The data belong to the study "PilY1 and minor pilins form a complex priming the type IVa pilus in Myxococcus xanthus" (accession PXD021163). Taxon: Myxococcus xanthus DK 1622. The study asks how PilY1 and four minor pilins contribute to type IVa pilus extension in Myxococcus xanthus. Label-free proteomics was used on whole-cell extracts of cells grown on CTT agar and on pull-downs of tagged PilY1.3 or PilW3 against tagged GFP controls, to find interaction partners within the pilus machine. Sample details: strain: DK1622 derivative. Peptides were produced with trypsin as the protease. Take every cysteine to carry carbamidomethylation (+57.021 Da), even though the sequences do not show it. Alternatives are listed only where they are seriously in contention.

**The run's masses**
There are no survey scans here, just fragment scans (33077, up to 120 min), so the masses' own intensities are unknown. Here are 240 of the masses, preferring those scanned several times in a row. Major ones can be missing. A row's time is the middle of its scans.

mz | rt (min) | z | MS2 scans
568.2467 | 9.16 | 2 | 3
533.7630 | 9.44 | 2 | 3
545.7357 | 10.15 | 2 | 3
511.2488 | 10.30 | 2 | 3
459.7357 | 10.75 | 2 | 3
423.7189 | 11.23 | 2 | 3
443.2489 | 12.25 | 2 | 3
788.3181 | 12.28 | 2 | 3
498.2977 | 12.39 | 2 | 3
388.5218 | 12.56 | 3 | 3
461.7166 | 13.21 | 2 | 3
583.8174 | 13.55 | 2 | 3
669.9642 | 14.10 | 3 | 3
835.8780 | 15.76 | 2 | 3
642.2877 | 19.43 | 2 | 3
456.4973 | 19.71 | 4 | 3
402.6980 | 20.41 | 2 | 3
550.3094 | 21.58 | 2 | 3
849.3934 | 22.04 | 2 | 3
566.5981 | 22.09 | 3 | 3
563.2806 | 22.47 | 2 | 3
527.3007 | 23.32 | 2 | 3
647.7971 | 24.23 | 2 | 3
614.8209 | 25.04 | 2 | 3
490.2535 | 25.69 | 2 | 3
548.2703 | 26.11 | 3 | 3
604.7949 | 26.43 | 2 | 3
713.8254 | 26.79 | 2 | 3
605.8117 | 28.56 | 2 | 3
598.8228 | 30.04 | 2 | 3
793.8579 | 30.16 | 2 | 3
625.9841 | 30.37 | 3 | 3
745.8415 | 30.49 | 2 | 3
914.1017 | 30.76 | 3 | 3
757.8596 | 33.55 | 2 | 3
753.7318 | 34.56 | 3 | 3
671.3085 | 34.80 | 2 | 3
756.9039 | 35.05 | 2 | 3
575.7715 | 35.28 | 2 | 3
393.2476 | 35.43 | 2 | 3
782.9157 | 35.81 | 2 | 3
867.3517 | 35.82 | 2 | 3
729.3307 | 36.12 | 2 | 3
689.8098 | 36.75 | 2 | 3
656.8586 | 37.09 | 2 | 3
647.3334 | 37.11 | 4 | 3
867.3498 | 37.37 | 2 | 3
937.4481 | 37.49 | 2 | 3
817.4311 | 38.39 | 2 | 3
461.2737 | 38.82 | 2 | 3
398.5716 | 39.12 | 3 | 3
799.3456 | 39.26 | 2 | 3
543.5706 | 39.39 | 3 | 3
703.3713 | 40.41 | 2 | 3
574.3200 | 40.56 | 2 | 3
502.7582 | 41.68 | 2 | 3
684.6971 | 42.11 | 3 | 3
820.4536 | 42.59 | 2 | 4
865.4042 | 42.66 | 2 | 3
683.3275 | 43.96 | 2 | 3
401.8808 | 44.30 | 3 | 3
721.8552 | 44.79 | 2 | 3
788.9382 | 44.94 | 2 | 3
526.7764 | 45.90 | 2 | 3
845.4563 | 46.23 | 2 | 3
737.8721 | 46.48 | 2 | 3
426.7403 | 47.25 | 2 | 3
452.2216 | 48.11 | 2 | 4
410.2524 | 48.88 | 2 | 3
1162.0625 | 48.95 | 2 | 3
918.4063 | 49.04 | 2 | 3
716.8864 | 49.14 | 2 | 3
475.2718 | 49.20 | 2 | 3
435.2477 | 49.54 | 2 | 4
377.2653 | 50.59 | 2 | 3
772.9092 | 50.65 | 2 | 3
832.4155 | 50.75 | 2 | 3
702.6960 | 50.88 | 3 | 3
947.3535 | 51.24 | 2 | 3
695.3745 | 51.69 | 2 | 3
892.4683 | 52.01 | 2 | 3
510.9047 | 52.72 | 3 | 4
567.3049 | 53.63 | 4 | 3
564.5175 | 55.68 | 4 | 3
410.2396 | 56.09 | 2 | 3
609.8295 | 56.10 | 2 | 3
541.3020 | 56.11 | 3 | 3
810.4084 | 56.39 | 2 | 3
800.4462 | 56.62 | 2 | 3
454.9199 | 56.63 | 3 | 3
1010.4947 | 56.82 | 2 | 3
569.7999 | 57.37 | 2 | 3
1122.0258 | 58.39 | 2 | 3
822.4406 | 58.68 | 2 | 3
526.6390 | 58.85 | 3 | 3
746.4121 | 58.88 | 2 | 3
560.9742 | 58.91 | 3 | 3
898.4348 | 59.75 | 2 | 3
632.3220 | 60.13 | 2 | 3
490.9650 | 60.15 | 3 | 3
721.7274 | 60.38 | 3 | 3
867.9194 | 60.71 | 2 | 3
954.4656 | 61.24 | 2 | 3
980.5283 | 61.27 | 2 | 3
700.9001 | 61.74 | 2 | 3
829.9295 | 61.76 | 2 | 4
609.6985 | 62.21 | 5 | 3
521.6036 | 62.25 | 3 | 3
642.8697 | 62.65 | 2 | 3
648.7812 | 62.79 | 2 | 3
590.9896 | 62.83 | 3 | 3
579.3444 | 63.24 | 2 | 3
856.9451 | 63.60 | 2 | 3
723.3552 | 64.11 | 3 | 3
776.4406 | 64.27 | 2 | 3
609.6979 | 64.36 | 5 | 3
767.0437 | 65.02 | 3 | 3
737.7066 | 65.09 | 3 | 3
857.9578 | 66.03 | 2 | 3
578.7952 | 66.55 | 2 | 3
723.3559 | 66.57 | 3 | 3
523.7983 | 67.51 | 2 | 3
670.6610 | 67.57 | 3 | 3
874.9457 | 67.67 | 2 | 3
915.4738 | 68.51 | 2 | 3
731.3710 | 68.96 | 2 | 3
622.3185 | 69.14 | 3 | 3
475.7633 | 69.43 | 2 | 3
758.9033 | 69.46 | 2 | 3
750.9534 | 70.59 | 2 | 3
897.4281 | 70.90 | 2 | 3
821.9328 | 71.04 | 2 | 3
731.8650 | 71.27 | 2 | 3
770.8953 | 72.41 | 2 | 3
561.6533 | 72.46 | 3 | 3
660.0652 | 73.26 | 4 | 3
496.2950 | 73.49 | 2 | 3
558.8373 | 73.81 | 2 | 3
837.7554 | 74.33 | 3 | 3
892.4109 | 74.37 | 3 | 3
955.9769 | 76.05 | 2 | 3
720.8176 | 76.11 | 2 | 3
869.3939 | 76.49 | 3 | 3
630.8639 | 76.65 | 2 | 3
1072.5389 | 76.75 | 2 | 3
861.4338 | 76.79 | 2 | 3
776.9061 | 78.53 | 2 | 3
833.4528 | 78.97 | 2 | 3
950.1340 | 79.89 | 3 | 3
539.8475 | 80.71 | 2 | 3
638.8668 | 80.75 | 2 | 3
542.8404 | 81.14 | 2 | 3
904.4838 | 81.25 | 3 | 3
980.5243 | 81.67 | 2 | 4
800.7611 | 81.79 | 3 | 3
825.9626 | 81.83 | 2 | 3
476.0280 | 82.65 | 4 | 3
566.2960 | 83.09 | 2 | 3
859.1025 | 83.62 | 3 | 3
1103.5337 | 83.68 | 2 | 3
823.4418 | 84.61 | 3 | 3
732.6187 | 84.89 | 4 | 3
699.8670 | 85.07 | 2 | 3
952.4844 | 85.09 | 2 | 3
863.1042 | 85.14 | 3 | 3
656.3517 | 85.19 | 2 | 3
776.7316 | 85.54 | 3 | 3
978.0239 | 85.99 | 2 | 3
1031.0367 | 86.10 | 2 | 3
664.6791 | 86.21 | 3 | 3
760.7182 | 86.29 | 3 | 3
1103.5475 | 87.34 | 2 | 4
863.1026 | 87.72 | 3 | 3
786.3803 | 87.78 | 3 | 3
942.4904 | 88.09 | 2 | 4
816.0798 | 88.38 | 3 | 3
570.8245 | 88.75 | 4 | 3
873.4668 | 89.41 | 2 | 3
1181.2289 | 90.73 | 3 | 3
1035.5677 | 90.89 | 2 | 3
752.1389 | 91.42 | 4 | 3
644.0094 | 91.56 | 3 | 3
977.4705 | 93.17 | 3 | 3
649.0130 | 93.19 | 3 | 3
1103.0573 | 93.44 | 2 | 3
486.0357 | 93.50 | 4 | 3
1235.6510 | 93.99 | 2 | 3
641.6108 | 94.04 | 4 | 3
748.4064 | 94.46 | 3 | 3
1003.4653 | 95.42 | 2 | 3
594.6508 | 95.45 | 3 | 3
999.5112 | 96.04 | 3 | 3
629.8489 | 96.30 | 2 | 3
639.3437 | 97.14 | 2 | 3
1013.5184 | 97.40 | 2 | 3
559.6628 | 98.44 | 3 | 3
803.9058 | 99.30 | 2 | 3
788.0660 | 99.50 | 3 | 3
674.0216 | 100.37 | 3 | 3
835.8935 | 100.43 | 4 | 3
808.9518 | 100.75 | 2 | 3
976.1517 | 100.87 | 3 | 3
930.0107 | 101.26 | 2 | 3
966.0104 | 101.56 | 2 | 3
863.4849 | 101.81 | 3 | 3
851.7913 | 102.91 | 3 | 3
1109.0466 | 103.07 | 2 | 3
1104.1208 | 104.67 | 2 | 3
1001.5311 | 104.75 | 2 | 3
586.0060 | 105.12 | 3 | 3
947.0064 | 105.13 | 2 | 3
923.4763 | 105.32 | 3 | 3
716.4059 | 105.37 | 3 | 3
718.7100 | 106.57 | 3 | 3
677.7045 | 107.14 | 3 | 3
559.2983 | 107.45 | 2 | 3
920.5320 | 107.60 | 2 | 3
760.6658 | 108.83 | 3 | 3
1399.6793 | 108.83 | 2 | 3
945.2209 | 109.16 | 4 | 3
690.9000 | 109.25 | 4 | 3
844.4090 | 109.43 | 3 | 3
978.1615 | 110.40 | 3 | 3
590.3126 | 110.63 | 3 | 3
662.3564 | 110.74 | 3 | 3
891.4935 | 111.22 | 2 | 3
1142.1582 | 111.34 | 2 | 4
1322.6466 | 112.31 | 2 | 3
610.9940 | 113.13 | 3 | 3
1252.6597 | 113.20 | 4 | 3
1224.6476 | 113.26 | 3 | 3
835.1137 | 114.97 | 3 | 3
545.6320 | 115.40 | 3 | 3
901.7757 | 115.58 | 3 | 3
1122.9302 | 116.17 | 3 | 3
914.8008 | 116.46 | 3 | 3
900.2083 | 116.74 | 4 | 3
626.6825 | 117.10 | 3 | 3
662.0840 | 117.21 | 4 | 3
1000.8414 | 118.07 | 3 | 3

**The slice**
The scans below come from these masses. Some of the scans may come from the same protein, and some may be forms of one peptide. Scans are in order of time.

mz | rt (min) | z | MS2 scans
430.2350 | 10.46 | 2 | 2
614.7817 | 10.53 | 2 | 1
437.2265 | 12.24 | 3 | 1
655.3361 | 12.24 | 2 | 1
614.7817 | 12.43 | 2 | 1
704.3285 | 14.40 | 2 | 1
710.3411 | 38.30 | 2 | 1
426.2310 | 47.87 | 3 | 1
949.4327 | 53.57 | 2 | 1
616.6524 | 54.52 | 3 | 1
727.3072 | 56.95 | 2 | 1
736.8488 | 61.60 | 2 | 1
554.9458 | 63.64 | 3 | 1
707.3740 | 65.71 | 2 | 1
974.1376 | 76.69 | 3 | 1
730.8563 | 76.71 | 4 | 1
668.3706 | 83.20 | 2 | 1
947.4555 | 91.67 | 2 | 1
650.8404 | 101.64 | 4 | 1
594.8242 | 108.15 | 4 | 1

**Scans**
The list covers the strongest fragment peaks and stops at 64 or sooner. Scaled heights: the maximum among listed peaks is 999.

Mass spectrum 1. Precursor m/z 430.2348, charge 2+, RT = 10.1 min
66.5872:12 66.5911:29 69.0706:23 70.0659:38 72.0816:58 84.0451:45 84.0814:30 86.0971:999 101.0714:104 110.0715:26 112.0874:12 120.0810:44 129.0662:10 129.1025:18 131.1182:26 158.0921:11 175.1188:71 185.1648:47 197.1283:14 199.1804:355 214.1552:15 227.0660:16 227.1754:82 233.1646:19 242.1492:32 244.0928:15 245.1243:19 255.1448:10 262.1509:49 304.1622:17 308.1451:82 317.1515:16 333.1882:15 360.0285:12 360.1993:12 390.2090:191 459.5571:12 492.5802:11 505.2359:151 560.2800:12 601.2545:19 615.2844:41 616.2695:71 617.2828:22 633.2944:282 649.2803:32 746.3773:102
Explained peaks:
  84.0451 imm(Q-NH3)
  86.0971 imm(L/I)
  101.0714 imm(Q)
  112.0874 imm(R-NH3)
  129.0662 GA internal
  158.0921 y1-NH3
  175.1188 y1
  199.1804 a2
  214.1552 LQ-CO internal
  227.1754 b2
  242.1492 LQ internal
  244.0928 QD internal
  245.1243 y2-NH3
  262.1509 y2
  308.1451 y6-H2O²⁺
  317.1515 y6²⁺
  333.1882 y3
  390.2090 y4
  505.2359 y5
  615.2844 y6-H2O
  616.2695 y6-NH3
  633.2944 y6
  746.3773 y7
Hits:
* ILQDGASR | near certain, 99%

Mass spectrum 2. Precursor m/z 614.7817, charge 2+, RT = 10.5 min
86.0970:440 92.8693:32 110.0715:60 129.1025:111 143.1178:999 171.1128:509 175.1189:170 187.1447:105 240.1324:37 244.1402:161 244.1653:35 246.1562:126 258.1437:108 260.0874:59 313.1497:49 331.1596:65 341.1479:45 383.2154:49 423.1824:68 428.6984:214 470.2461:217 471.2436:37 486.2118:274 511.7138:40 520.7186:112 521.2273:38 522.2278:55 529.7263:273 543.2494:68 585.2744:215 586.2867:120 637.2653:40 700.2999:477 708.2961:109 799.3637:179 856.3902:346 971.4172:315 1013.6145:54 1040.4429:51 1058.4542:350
Explained peaks:
  86.0970 imm(L/I)
  110.0715 imm(H)
  143.1178 a2
  171.1128 b2
  175.1189 y1
  240.1324 b3-H2O
  246.1562 y2
  258.1437 b3
  260.0874 SDG internal
  383.2154 y3
  428.6984 y8²⁺
  470.2461 y4
  486.2118 y9²⁺
  520.7186 y10-H2O²⁺
  529.7263 y10²⁺
  585.2744 y5
  700.2999 y6
  799.3637 y7
  856.3902 y8
  971.4172 y9
  1040.4429 y10-H2O
  1058.4542 y10
Hits:
* GLSDGVDDSHAR | near certain, 99%

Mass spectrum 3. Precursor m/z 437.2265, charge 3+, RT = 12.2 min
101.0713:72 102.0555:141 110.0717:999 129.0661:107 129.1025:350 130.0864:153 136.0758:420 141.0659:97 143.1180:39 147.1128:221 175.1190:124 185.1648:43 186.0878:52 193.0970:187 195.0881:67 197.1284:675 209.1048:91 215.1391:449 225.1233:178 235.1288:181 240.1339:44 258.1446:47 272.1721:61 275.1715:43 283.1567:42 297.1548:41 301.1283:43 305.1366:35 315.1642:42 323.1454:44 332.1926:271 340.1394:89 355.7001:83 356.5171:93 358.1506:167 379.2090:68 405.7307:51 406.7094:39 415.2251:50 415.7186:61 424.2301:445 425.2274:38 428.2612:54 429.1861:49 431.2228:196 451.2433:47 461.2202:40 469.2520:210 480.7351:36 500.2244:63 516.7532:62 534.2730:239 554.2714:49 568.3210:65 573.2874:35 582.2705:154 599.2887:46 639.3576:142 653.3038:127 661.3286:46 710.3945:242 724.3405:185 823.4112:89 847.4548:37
Explained peaks:
  101.0713 imm(Q)
  102.0555 a1
  110.0717 imm(H)
  129.1025 y1-H2O
  130.0864 y1-NH3
  136.0758 imm(Y)
  147.1128 y1
  186.0878 GQ internal
  195.0881 HG internal
  209.1048 HA internal
  215.1391 a2
  225.1233 b2-H2O
  235.1288 y4²⁺
  258.1446 y2-NH3
  275.1715 y2
  301.1283 YH internal
  315.1642 y3-NH3
  323.1454 HGQ internal
  332.1926 y3
  355.7001 y7²⁺
  356.5171 y10³⁺
  358.1506 GYH internal
  379.2090 HAAV internal
  415.7186 y8-NH3²⁺
  424.2301 y8²⁺
  429.1861 GYHA internal
  431.2228 p-H2O³⁺
  451.2433 y4-H2O
  469.2520 y4
  480.7351 b9-H2O²⁺
  534.2730 y10²⁺
  568.3210 y5
  582.2705 b5-H2O
  639.3576 y6
  653.3038 b6-H2O
  710.3945 y7
  724.3405 b7-H2O
  823.4112 b8-H2O
  847.4548 y8
Hits:
* ELGYHAAVHGQK | near certain, 99%

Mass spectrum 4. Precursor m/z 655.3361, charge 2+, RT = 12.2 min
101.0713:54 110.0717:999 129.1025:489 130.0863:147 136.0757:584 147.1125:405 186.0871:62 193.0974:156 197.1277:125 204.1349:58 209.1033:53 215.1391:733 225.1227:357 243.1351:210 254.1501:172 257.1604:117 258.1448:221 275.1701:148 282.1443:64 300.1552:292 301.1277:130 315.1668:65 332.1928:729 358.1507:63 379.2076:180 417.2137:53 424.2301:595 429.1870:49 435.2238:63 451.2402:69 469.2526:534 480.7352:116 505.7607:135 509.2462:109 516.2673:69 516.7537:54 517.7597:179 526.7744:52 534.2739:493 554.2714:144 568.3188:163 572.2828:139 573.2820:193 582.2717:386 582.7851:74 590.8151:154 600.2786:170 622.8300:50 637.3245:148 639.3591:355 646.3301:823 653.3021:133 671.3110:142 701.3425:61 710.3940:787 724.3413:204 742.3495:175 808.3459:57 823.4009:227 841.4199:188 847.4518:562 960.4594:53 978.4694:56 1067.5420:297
The same neutral mass as scan 3, at another charge and at about the same time. Shared peaks include that scan's y3, y4, y5, y6, y7, y8, y8²⁺ and y10²⁺.
Explained peaks:
  101.0713 imm(Q)
  110.0717 imm(H)
  129.1025 y1-H2O
  130.0863 y1-NH3
  136.0757 imm(Y)
  147.1125 y1
  186.0871 GQ internal
  209.1033 HA internal
  215.1391 a2
  225.1227 b2-H2O
  243.1351 b2
  257.1604 y2-H2O
  258.1448 y2-NH3
  275.1701 y2
  282.1443 b3-H2O
  300.1552 b3
  301.1277 YH internal
  315.1668 y3-NH3
  332.1928 y3
  358.1507 GYH internal
  379.2076 HAAV internal
  424.2301 y8²⁺
  429.1870 GYHA internal
  451.2402 y4-H2O
  469.2526 y4
  480.7352 b9-H2O²⁺
  505.7607 y9²⁺
  509.2462 b10-H2O²⁺
  534.2739 y10²⁺
  568.3188 y5
  572.2828 a5
  573.2820 b11-H2O²⁺
  590.8151 y11²⁺
  600.2786 b5
  639.3591 y6
  646.3301 p-H2O²⁺
  653.3021 b6-H2O
  671.3110 b6
  710.3940 y7
  724.3413 b7-H2O
  742.3495 b7
  823.4009 b8-H2O
  841.4199 b8
  847.4518 y8
  960.4594 b9-H2O
  978.4694 b9
  1067.5420 y10
Hits:
* ELGYHAAVHGQK | near certain, 99%

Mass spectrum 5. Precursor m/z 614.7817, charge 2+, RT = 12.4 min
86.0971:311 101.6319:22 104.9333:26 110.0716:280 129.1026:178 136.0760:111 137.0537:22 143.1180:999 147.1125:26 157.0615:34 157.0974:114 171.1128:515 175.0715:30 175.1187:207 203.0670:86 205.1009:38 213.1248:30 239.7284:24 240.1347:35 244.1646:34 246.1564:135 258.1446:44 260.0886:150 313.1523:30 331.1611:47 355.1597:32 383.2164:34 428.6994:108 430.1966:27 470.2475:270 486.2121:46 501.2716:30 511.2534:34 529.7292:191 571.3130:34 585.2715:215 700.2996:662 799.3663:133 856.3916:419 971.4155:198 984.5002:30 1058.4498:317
The same precursor as scan 2, but 2 min later. Shared peaks include that scan's y6, y7, y8, y8²⁺, y9, y9²⁺, y10 and y10²⁺.
Explained peaks:
  86.0971 imm(L/I)
  110.0716 imm(H)
  129.1026 GV-CO internal
  143.1180 a2
  157.0974 GV internal
  171.1128 b2
  175.0715 SD-CO internal
  175.1187 y1
  203.0670 SD internal
  240.1347 b3-H2O
  246.1564 y2
  258.1446 b3
  260.0886 SDG internal
  355.1597 b4-H2O
  383.2164 y3
  428.6994 y8²⁺
  430.1966 b5
  470.2475 y4
  486.2121 y9²⁺
  511.2534 b6-H2O
  529.7292 y10²⁺
  585.2715 y5
  700.2996 y6
  799.3663 y7
  856.3916 y8
  971.4155 y9
  1058.4498 y10
Hits:
* GLSDGVDDSHAR | near certain, 99%

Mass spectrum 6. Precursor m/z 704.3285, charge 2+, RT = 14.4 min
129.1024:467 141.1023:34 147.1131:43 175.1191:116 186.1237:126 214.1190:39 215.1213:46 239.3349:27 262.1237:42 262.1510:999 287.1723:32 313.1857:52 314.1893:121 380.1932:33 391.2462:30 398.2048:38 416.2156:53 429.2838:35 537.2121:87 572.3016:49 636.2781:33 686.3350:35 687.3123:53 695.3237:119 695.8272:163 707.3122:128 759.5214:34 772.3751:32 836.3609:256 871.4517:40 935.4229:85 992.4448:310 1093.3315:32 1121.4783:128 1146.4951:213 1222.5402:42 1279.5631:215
Explained peaks:
  175.1191 y1
  186.1237 b2
  262.1510 y2
  287.1723 b3
  398.2048 b4-H2O
  416.2156 b4
  537.2121 y4
  572.3016 b6
  636.2781 y5
  695.3237 p-H2O²⁺
  695.8272 p-NH3²⁺
  707.3122 y6
  772.3751 b8
  836.3609 y7
  871.4517 b9
  935.4229 y8
  992.4448 y9
  1121.4783 y10
  1146.4951 b11
  1222.5402 y11
  1279.5631 y12
Hits:
* KGTEGVEAVCDSR | near certain, 99%

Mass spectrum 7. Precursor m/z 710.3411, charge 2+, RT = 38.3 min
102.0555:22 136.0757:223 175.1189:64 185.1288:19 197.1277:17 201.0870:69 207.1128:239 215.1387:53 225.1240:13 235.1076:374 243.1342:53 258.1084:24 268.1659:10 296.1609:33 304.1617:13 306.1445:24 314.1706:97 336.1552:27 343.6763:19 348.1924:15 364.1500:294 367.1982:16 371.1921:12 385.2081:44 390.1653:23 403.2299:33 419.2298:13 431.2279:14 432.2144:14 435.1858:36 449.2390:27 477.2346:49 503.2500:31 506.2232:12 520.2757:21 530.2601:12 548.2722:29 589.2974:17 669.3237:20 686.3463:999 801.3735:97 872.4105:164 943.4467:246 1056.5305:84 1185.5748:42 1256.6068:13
Explained peaks:
  102.0555 imm(E)
  136.0757 imm(Y)
  175.1189 y1
  185.1288 LA internal
  201.0870 AE internal
  207.1128 a2
  215.1387 EL-CO internal
  225.1240 EL-H2O internal
  235.1076 b2
  243.1342 EL internal
  258.1084 AAD internal
  296.1609 AEL-H2O internal
  304.1617 y2
  314.1706 AEL internal
  336.1552 a3
  343.6763 y6²⁺
  364.1500 b3
  371.1921 LAAD internal
  385.2081 AELA internal
  403.2299 y3
  449.2390 a4
  477.2346 b4
  520.2757 a5
  530.2601 b5-H2O
  548.2722 b5
  589.2974 y5
  669.3237 y6-NH3
  686.3463 y6
  801.3735 y7
  872.4105 y8
  943.4467 y9
  1056.5305 y10
  1185.5748 y11
  1256.6068 y12
Hits:
* YAELAADPGEVER | near certain, 99%

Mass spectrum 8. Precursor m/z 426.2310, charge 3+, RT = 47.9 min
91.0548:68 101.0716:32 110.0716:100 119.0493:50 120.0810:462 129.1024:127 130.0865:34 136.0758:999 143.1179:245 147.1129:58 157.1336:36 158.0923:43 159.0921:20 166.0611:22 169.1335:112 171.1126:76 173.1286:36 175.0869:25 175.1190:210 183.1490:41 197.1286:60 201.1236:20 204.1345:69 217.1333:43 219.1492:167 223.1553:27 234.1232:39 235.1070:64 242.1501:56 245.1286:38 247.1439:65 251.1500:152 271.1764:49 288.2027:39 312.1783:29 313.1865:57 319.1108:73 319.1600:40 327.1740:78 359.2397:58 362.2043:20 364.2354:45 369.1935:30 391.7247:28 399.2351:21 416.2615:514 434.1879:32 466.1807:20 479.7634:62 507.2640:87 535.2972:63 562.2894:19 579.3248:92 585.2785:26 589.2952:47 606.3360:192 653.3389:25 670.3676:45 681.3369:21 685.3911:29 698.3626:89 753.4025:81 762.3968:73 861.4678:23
Explained peaks:
  110.0716 imm(H)
  136.0758 imm(Y)
  143.1179 IG-CO internal
  158.0923 y1-NH3
  171.1126 IG internal
  175.1190 y1
  223.1553 a2
  242.1501 GAL internal
  251.1500 b2
  271.1764 y2-NH3
  288.2027 y2
  359.2397 y3
  364.2354 b3
  399.2351 y4-NH3
  416.2615 y4
  535.2972 b5
  579.3248 y5
  670.3676 a6
  681.3369 b6-NH3
  698.3626 b6
Hits:
* LHIGNYYGALR | near certain, 99%

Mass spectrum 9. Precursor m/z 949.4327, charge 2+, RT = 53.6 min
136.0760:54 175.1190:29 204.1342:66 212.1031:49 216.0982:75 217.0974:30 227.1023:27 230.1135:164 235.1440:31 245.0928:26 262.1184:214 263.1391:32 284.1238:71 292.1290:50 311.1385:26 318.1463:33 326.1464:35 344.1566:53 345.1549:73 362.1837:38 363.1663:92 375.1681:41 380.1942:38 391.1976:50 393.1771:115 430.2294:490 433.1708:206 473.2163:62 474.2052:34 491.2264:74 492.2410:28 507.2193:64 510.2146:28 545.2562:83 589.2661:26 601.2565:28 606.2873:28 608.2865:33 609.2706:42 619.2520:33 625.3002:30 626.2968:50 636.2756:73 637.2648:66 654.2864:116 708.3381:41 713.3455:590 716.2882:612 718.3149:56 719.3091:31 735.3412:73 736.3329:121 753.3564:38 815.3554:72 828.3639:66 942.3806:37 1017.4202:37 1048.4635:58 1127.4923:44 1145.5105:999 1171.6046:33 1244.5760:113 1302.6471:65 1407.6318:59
Explained peaks:
  136.0760 imm(Y)
  204.1342 y2
  212.1031 TQ-H2O internal
  216.0982 NT internal
  227.1023 PE internal
  230.1135 TQ internal
  235.1440 YV-CO internal
  245.0928 b2-NH3
  262.1184 b2
  263.1391 YV internal
  284.1238 DPA internal
  292.1290 QY internal
  318.1463 PGY internal
  326.1464 NTQ-H2O internal
  344.1566 NTQ internal
  345.1549 b3-H2O
  363.1663 b3
  375.1681 TQY-H2O internal
  391.1976 QYV internal
  393.1771 TQY internal
  430.2294 y4
  433.1708 PGYD internal
  473.2163 b4-H2O
  491.2264 b4
  507.2193 NTQY internal
  545.2562 y5
  626.2968 a5
  636.2756 b5-H2O
  637.2648 b5-NH3
  654.2864 b5
  713.3455 y7
  735.3412 b6-H2O
  736.3329 b6-NH3
  753.3564 b6
  1048.4635 y10
  1127.4923 y11-H2O
  1145.5105 y11
  1244.5760 y12
  1407.6318 y13
Hits:
* FNTQYVPGYDPADPEGK | near certain, 99%

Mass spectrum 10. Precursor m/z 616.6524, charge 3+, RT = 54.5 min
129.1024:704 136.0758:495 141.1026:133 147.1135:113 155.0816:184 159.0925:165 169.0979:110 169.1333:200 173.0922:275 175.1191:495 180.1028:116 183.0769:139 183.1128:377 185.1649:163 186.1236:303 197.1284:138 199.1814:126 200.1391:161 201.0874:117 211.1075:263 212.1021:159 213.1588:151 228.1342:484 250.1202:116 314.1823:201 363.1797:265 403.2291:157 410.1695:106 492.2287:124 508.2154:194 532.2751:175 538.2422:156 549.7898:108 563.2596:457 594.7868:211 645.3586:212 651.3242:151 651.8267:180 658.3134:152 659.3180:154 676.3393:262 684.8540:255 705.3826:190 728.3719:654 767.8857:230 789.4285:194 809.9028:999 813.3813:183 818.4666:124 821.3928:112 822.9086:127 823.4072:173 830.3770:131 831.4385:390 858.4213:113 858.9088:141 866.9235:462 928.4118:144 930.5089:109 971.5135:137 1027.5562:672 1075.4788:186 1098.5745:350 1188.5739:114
Explained peaks:
  159.0925 imm(W)
  169.0979 b2-NH3
  186.1236 b2
  314.1823 b3
  403.2291 y3
  508.2154 PSDHA internal
  532.2751 y4
  549.7898 y9²⁺
  645.3586 y5
  767.8857 y13²⁺
  821.3928 b8
  822.9086 y14-H2O²⁺
  823.4072 y14-NH3²⁺
  831.4385 y6
  930.5089 y7
  1027.5562 y8
  1098.5745 y9
Hits:
* GKQPSDHAPVWLELRD | near certain, 99%

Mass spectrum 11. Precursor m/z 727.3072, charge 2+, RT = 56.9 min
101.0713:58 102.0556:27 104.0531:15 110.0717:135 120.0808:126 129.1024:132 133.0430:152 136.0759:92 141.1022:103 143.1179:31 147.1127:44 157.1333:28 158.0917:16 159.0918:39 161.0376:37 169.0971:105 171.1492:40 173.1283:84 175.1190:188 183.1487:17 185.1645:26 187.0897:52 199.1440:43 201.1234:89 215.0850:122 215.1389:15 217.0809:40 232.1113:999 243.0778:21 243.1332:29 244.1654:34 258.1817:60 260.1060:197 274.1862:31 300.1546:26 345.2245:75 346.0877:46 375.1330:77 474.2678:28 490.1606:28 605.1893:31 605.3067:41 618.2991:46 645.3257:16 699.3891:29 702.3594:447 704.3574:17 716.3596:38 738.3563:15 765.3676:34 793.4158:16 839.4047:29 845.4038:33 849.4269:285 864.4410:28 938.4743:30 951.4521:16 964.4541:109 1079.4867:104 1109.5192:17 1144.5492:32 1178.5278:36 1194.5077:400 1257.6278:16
Explained peaks:
  102.0556 imm(E)
  104.0531 imm(M)
  120.0808 imm(F)
  133.0430 a1
  158.0917 y1-NH3
  175.1190 y1
  232.1113 a2
  260.1060 b2
  274.1862 y2
  300.1546 EAV internal
  345.2245 y3
  346.0877 DDD internal
  375.1330 b3
  474.2678 y4
  490.1606 b4
  605.1893 b5
  605.3067 y5
  702.3594 y6
  849.4269 y7
  964.4541 y8
  1079.4867 y9
  1194.5077 y10
Hits:
* CVDDDFPMEAVR | near certain, 99%

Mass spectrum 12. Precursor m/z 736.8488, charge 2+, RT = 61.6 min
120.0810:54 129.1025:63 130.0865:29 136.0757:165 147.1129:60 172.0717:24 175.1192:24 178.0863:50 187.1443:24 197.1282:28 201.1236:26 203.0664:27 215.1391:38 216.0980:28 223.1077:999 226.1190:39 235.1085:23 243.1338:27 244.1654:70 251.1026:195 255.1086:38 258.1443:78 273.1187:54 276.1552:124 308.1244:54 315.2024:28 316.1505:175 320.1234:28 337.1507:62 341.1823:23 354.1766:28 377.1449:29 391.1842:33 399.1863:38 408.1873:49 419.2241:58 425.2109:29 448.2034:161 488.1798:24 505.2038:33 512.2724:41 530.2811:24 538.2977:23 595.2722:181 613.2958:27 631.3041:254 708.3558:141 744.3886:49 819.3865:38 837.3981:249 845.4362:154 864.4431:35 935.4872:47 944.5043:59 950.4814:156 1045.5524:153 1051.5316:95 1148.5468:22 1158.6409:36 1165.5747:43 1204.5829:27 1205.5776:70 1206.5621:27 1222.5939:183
Explained peaks:
  120.0810 imm(F)
  129.1025 y1-H2O
  130.0865 y1-NH3
  136.0757 imm(Y)
  147.1129 y1
  172.0717 GN internal
  187.1443 TI-CO internal
  197.1282 TI-H2O internal
  215.1391 TI internal
  216.0980 NT internal
  223.1077 a2
  243.1338 IE internal
  251.1026 b2
  255.1086 GNT-H2O internal
  258.1443 y2-H2O
  273.1187 GNT internal
  276.1552 y2
  308.1244 b3
  320.1234 FGD internal
  391.1842 y3
  448.2034 y4
  505.2038 b5-H2O
  595.2722 y5
  708.3558 y6
  819.3865 y7-H2O
  837.3981 y7
  950.4814 y8
  1051.5316 y9
  1148.5468 y10-NH3
  1165.5747 y10
  1204.5829 y11-H2O
  1205.5776 y11-NH3
  1222.5939 y11
Hits:
* SYGNTIELFGDEK | near certain, 99%

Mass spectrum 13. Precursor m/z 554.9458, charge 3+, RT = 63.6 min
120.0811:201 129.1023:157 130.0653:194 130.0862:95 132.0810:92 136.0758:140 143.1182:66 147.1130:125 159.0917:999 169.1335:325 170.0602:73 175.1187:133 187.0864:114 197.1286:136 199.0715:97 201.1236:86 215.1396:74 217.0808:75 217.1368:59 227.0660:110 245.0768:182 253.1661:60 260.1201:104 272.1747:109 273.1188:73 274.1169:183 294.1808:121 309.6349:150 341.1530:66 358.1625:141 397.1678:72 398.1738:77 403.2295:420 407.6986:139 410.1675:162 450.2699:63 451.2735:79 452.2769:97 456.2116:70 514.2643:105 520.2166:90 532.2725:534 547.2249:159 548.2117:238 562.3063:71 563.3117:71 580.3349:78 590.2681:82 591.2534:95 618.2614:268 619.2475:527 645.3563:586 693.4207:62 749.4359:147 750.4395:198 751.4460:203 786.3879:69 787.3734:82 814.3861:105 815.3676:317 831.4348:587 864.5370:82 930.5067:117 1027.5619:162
Relative to scan 10, the neutral mass is about 185.12 Da lighter. Shared peaks include that scan's y3, y4, y5, y6, y7 and y8.
Explained peaks:
  159.0917 imm(W)
  169.1335 PV-CO internal
  197.1286 PV internal
  273.1188 y2-NH3
  274.1169 b5-H2O²⁺
  309.6349 b6-H2O²⁺
  358.1625 b7-H2O²⁺
  403.2295 y3
  407.6986 b8-H2O²⁺
  410.1675 b4-H2O
  514.2643 y4-H2O
  532.2725 y4
  547.2249 b5-H2O
  548.2117 b5-NH3
  618.2614 b6-H2O
  619.2475 b6-NH3
  645.3563 y5
  814.3861 b8-H2O
  815.3676 b8-NH3
  831.4348 y6
  930.5067 y7
  1027.5619 y8
Hits:
* QPSDHAPVWLELRD | very likely, 90%

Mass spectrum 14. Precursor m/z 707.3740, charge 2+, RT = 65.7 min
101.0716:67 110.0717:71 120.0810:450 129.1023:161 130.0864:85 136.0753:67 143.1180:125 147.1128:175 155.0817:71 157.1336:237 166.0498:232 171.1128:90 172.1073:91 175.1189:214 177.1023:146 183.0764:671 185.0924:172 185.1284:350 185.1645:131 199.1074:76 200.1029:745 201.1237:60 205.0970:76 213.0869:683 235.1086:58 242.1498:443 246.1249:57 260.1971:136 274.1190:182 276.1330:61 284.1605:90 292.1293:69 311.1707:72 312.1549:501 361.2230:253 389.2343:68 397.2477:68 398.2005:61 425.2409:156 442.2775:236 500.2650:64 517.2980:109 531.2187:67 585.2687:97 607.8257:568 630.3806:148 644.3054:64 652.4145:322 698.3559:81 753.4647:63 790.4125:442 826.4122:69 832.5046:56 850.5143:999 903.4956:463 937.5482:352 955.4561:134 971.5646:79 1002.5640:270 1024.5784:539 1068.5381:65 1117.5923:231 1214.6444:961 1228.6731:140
Explained peaks:
  101.0716 imm(Q)
  129.1023 y1-H2O
  130.0864 y1-NH3
  147.1128 y1
  172.1073 a2
  183.0764 b2-NH3
  200.1029 b2
  260.1971 y2
  312.1549 PDV internal
  425.2409 PDVL internal
  517.2980 y4
  585.2687 PDVLC internal
  607.8257 y10²⁺
  630.3806 y5
  698.3559 PDVLCL internal
  790.4125 y6
  903.4956 y7
  1002.5640 y8
  1117.5923 y9
  1214.6444 y10
Hits:
* AQPDVLCLQELK | near certain, 99%

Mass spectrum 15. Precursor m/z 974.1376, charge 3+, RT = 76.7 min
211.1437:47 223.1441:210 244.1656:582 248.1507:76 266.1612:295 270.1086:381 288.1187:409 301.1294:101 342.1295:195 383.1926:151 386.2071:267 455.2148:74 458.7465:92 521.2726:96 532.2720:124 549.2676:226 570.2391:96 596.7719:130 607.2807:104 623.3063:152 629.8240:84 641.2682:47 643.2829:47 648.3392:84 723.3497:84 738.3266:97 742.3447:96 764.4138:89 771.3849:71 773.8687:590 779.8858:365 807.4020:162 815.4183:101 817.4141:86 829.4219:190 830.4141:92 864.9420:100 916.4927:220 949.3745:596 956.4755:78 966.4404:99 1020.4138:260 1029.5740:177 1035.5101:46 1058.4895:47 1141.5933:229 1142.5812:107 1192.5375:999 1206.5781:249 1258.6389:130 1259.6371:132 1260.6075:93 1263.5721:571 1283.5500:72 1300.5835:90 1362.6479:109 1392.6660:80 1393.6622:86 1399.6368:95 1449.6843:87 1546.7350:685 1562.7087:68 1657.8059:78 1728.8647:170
Explained peaks:
  211.1437 PL internal
  244.1656 y2
  248.1507 b2-H2O
  266.1612 b2
  301.1294 WN internal
  342.1295 PDE internal
  455.2148 DEPL internal
  458.7465 b8²⁺
  570.2391 PEDID internal
  596.7719 y10²⁺
  607.2807 b5
  623.3063 y5
  629.8240 b12²⁺
  738.3266 y6
  771.3849 b14-NH3²⁺
  779.8858 b14²⁺
  817.4141 b7
  829.4219 b15²⁺
  864.9420 b16²⁺
  916.4927 b8
  966.4404 y8
  1029.5740 b9
  1035.5101 b19²⁺
  1192.5375 y10
  1258.6389 b12
  1259.6371 b12 isotope
  1263.5721 y11
  1362.6479 y12
  1657.8059 b15
  1728.8647 b16
Hits:
* HKPDEPLVLGGDWNVAPEDIDTYDPK | near certain, 99%

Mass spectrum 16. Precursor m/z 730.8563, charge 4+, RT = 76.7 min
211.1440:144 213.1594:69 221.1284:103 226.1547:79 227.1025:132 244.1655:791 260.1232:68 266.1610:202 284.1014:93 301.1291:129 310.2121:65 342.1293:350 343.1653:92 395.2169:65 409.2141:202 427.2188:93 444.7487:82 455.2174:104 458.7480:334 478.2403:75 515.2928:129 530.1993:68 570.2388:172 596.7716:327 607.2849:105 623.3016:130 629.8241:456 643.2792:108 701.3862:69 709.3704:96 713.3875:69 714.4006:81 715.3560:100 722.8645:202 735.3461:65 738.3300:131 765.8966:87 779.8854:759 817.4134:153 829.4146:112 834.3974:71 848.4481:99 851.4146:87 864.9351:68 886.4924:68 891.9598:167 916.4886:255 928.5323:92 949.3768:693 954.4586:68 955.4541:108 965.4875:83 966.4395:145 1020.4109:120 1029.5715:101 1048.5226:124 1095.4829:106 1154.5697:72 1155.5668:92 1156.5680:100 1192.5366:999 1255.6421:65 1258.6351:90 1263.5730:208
The same neutral mass as scan 15, in a different charge state and at about the same time. Recurring here: that scan's b16²⁺, y2, y5, y6, y8, y10, y10²⁺ and y11.
Explained peaks:
  211.1440 PL internal
  213.1594 LV internal
  226.1547 y2-H2O
  227.1025 EP internal
  244.1655 y2
  266.1610 b2
  301.1291 WN internal
  310.2121 PLV internal
  342.1293 PDE internal
  409.2141 b7²⁺
  458.7480 b8²⁺
  478.2403 b4
  515.2928 b9²⁺
  570.2388 PEDID internal
  596.7716 y10²⁺
  607.2849 b5
  623.3016 y5
  629.8241 b12²⁺
  722.8645 b13²⁺
  738.3300 y6
  779.8854 b14²⁺
  817.4134 b7
  829.4146 b15²⁺
  851.4146 y7
  864.9351 b16²⁺
  916.4886 b8
  966.4395 y8
  1029.5715 b9
  1095.4829 y9
  1192.5366 y10
  1258.6351 b12
  1263.5730 y11
Hits:
* HKPDEPLVLGGDWNVAPEDIDTYDPK | near certain, 99%

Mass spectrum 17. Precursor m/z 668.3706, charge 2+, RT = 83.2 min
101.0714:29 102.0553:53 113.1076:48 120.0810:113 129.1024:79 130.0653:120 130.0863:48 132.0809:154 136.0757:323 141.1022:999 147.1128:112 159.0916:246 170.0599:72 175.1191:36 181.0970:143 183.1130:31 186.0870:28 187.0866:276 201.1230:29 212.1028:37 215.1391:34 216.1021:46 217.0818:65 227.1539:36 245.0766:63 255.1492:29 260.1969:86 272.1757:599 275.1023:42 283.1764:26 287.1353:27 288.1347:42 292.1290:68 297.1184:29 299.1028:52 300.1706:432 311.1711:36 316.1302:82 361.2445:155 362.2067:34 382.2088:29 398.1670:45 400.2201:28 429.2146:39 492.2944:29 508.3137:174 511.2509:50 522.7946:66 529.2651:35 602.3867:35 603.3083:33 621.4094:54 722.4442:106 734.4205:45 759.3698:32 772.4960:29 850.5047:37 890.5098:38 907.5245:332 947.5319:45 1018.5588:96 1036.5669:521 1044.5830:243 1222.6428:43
Explained peaks:
  101.0714 imm(Q)
  102.0553 imm(E)
  120.0810 imm(F)
  129.1024 y1-H2O
  130.0863 y1-NH3
  147.1128 y1
  159.0916 imm(W)
  186.0870 GQ internal
  215.1391 TL internal
  260.1969 y2
  272.1757 a2
  287.1353 GQT internal
  288.1347 WE-CO internal
  300.1706 b2
  316.1302 WE internal
  361.2445 y3
  362.2067 TLF internal
  400.2201 GQTL internal
  429.2146 b3
  508.3137 y4
  603.3083 y10-NH3²⁺
  722.4442 y6
  850.5047 y7
  907.5245 y8
  1018.5588 y9-H2O
  1036.5669 y9
  1222.6428 y10
Hits:
* LWEGQTLFTLK | near certain, 99%

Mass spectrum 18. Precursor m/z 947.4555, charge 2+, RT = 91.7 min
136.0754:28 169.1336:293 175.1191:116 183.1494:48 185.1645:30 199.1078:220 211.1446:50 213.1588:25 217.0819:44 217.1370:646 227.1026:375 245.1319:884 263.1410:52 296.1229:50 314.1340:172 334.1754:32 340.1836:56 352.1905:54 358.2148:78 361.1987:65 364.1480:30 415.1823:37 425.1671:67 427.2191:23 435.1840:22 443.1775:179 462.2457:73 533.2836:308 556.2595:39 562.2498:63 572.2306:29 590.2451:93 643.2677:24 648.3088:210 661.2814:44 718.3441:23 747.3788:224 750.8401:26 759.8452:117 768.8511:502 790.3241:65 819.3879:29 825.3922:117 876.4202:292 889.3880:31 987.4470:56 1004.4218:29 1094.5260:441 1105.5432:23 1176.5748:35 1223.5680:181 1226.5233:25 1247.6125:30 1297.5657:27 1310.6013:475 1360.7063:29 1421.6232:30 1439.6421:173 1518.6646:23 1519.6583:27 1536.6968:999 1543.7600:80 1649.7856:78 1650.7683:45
Explained peaks:
  175.1191 y1
  183.1494 LP-CO internal
  199.1078 PE-CO internal
  211.1446 LP internal
  217.0819 ES internal
  217.1370 a2
  227.1026 PE internal
  245.1319 b2
  296.1229 PES-H2O internal
  314.1340 PES internal
  340.1836 LPE internal
  358.2148 b3
  361.1987 y2
  364.1480 SEF internal
  415.1823 AEVD internal
  427.2191 LPES internal
  435.1840 SEFA internal
  443.1775 PESE internal
  462.2457 y3
  533.2836 y4
  590.2451 PESEF internal
  648.3088 y5
  661.2814 PESEFA internal
  747.3788 y6
  759.8452 y13-H2O²⁺
  768.8511 y13²⁺
  825.3922 y14²⁺
  876.4202 y7
  1094.5260 y9
  1223.5680 y10
  1310.6013 y11
  1421.6232 y12-H2O
  1439.6421 y12
  1519.6583 y13-NH3
  1536.6968 y13
  1649.7856 y14
Hits:
* LMLPESEFAEVDATWR | near certain, 99%

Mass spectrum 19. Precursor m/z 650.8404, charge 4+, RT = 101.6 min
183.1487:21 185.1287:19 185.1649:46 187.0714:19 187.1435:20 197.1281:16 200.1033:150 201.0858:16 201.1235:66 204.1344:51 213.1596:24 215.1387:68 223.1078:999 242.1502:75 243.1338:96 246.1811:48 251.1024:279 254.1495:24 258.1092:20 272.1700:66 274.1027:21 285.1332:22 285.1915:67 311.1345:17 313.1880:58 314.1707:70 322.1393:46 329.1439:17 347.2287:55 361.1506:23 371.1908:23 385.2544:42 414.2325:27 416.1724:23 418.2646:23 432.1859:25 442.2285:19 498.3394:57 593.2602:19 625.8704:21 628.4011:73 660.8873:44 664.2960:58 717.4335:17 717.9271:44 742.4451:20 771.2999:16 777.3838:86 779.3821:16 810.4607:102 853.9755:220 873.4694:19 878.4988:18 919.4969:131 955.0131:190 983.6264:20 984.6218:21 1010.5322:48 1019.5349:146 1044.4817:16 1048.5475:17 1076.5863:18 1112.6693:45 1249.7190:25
Explained peaks:
  185.1287 AL internal
  187.0714 GE internal
  200.1033 AGA internal
  201.0858 EA internal
  201.1235 y4-NH3²⁺
  215.1387 LE-CO internal
  223.1078 a2
  242.1502 GAL internal
  243.1338 LE internal
  246.1811 y2
  251.1024 b2
  274.1027 SGE internal
  313.1880 AGAL internal
  314.1707 ALE internal
  322.1393 b3
  347.2287 y3
  361.1506 b4-H2O
  371.1908 GALE internal
  418.2646 y4
  432.1859 b5-H2O
  628.4011 y6
  660.8873 y12²⁺
  717.4335 y13²⁺
  742.4451 y7
  810.4607 y15²⁺
  853.9755 y16²⁺
  919.4969 y17²⁺
  955.0131 y18²⁺
  983.6264 y9
  984.6218 y9 isotope
  1010.5322 y19-H2O²⁺
  1019.5349 y19²⁺
  1112.6693 y10
  1249.7190 y11
Hits:
* SYAGALEAMSGEIAHELKNPLATVK | near certain, 99%

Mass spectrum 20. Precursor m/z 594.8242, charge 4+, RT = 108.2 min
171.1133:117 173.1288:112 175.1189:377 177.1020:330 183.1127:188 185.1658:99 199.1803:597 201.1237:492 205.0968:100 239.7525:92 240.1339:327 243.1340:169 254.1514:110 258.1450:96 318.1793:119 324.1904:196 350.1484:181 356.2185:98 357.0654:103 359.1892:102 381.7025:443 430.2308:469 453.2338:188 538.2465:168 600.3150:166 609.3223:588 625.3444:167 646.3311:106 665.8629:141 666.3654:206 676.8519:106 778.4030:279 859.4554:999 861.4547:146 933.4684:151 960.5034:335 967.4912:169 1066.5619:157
Explained peaks:
  171.1133 LG internal
  175.1189 y1
  201.1237 a2
  240.1339 GTV-H2O internal
  243.1340 LE internal
  258.1450 GTV internal
  324.1904 b3-H2O
  350.1484 YW internal
  356.2185 LEL internal
  359.1892 GTVT internal
  381.7025 y6²⁺
  430.2308 y7²⁺
  453.2338 b4-H2O
  600.3150 y11-H2O²⁺
  609.3223 y11²⁺
  625.3444 y5
  665.8629 y12²⁺
  666.3654 y12²⁺ isotope
  859.4554 y7
  933.4684 b7
  960.5034 y8
Hits:
* EVLELYWILGTVTPHAHLER | very likely, 90%

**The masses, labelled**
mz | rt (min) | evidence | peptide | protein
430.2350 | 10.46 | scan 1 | ILQDGASR | trpS
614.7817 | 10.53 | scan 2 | GLSDGVDDSHAR | Exodeoxyribonuclease III (A0AAE6G365)
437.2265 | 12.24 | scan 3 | ELGYHAAVHGQK | Exodeoxyribonuclease III (A0AAE6G365)
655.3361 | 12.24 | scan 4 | ELGYHAAVHGQK | Exodeoxyribonuclease III (A0AAE6G365)
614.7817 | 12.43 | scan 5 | GLSDGVDDSHAR | Exodeoxyribonuclease III (A0AAE6G365)
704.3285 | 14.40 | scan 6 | KGTEGVEAVCDSR | histidine kinase (Q1D5S9)
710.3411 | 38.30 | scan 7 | YAELAADPGEVER | trpS
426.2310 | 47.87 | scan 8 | LHIGNYYGALR | trpS
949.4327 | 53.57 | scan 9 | FNTQYVPGYDPADPEGK | trpS
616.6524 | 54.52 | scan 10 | GKQPSDHAPVWLELRD | Exodeoxyribonuclease III (A0AAE6G365)
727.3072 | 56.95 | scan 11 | CVDDDFPMEAVR | Exodeoxyribonuclease III (A0AAE6G365)
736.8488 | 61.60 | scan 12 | SYGNTIELFGDEK | trpS
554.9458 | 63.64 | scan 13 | QPSDHAPVWLELRD | Exodeoxyribonuclease III (A0AAE6G365)
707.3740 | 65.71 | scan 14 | AQPDVLCLQELK | Exodeoxyribonuclease III (A0AAE6G365)
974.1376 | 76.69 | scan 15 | HKPDEPLVLGGDWNVAPEDIDTYDPK | Exodeoxyribonuclease III (A0AAE6G365)
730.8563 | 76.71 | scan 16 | HKPDEPLVLGGDWNVAPEDIDTYDPK | Exodeoxyribonuclease III (A0AAE6G365)
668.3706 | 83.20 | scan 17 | LWEGQTLFTLK | Exodeoxyribonuclease III (A0AAE6G365)
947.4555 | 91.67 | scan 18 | LMLPESEFAEVDATWR | trpS
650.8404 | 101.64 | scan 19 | SYAGALEAMSGEIAHELKNPLATVK | histidine kinase (Q1D5S9)
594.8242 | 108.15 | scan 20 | EVLELYWILGTVTPHAHLER | trpS

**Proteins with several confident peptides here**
- Scans 1, 7, 8, 9, 12, 18 and 20: 7 peptides of Tryptophan--tRNA ligase (trpS, Q1D5P9). These scans cover residues 13-23, 84-103, 160-176, 210-222, 265-280 and 308-328 of its 347 residues.
- Scans 2, 3, 4, 5, 10, 11, 13, 14, 15, 16 and 17: 8 peptides of Exodeoxyribonuclease III (BHS09_25950, A0AAE6G365). These scans cover residues 25-60, 79-90, 135-171 and 241-256 of its 256 residues.
- Scans 6 and 19: 2 peptides of histidine kinase (MXAN_3812, Q1D5S9). These scans cover residues 218-242 and 320-332 of its 451 residues.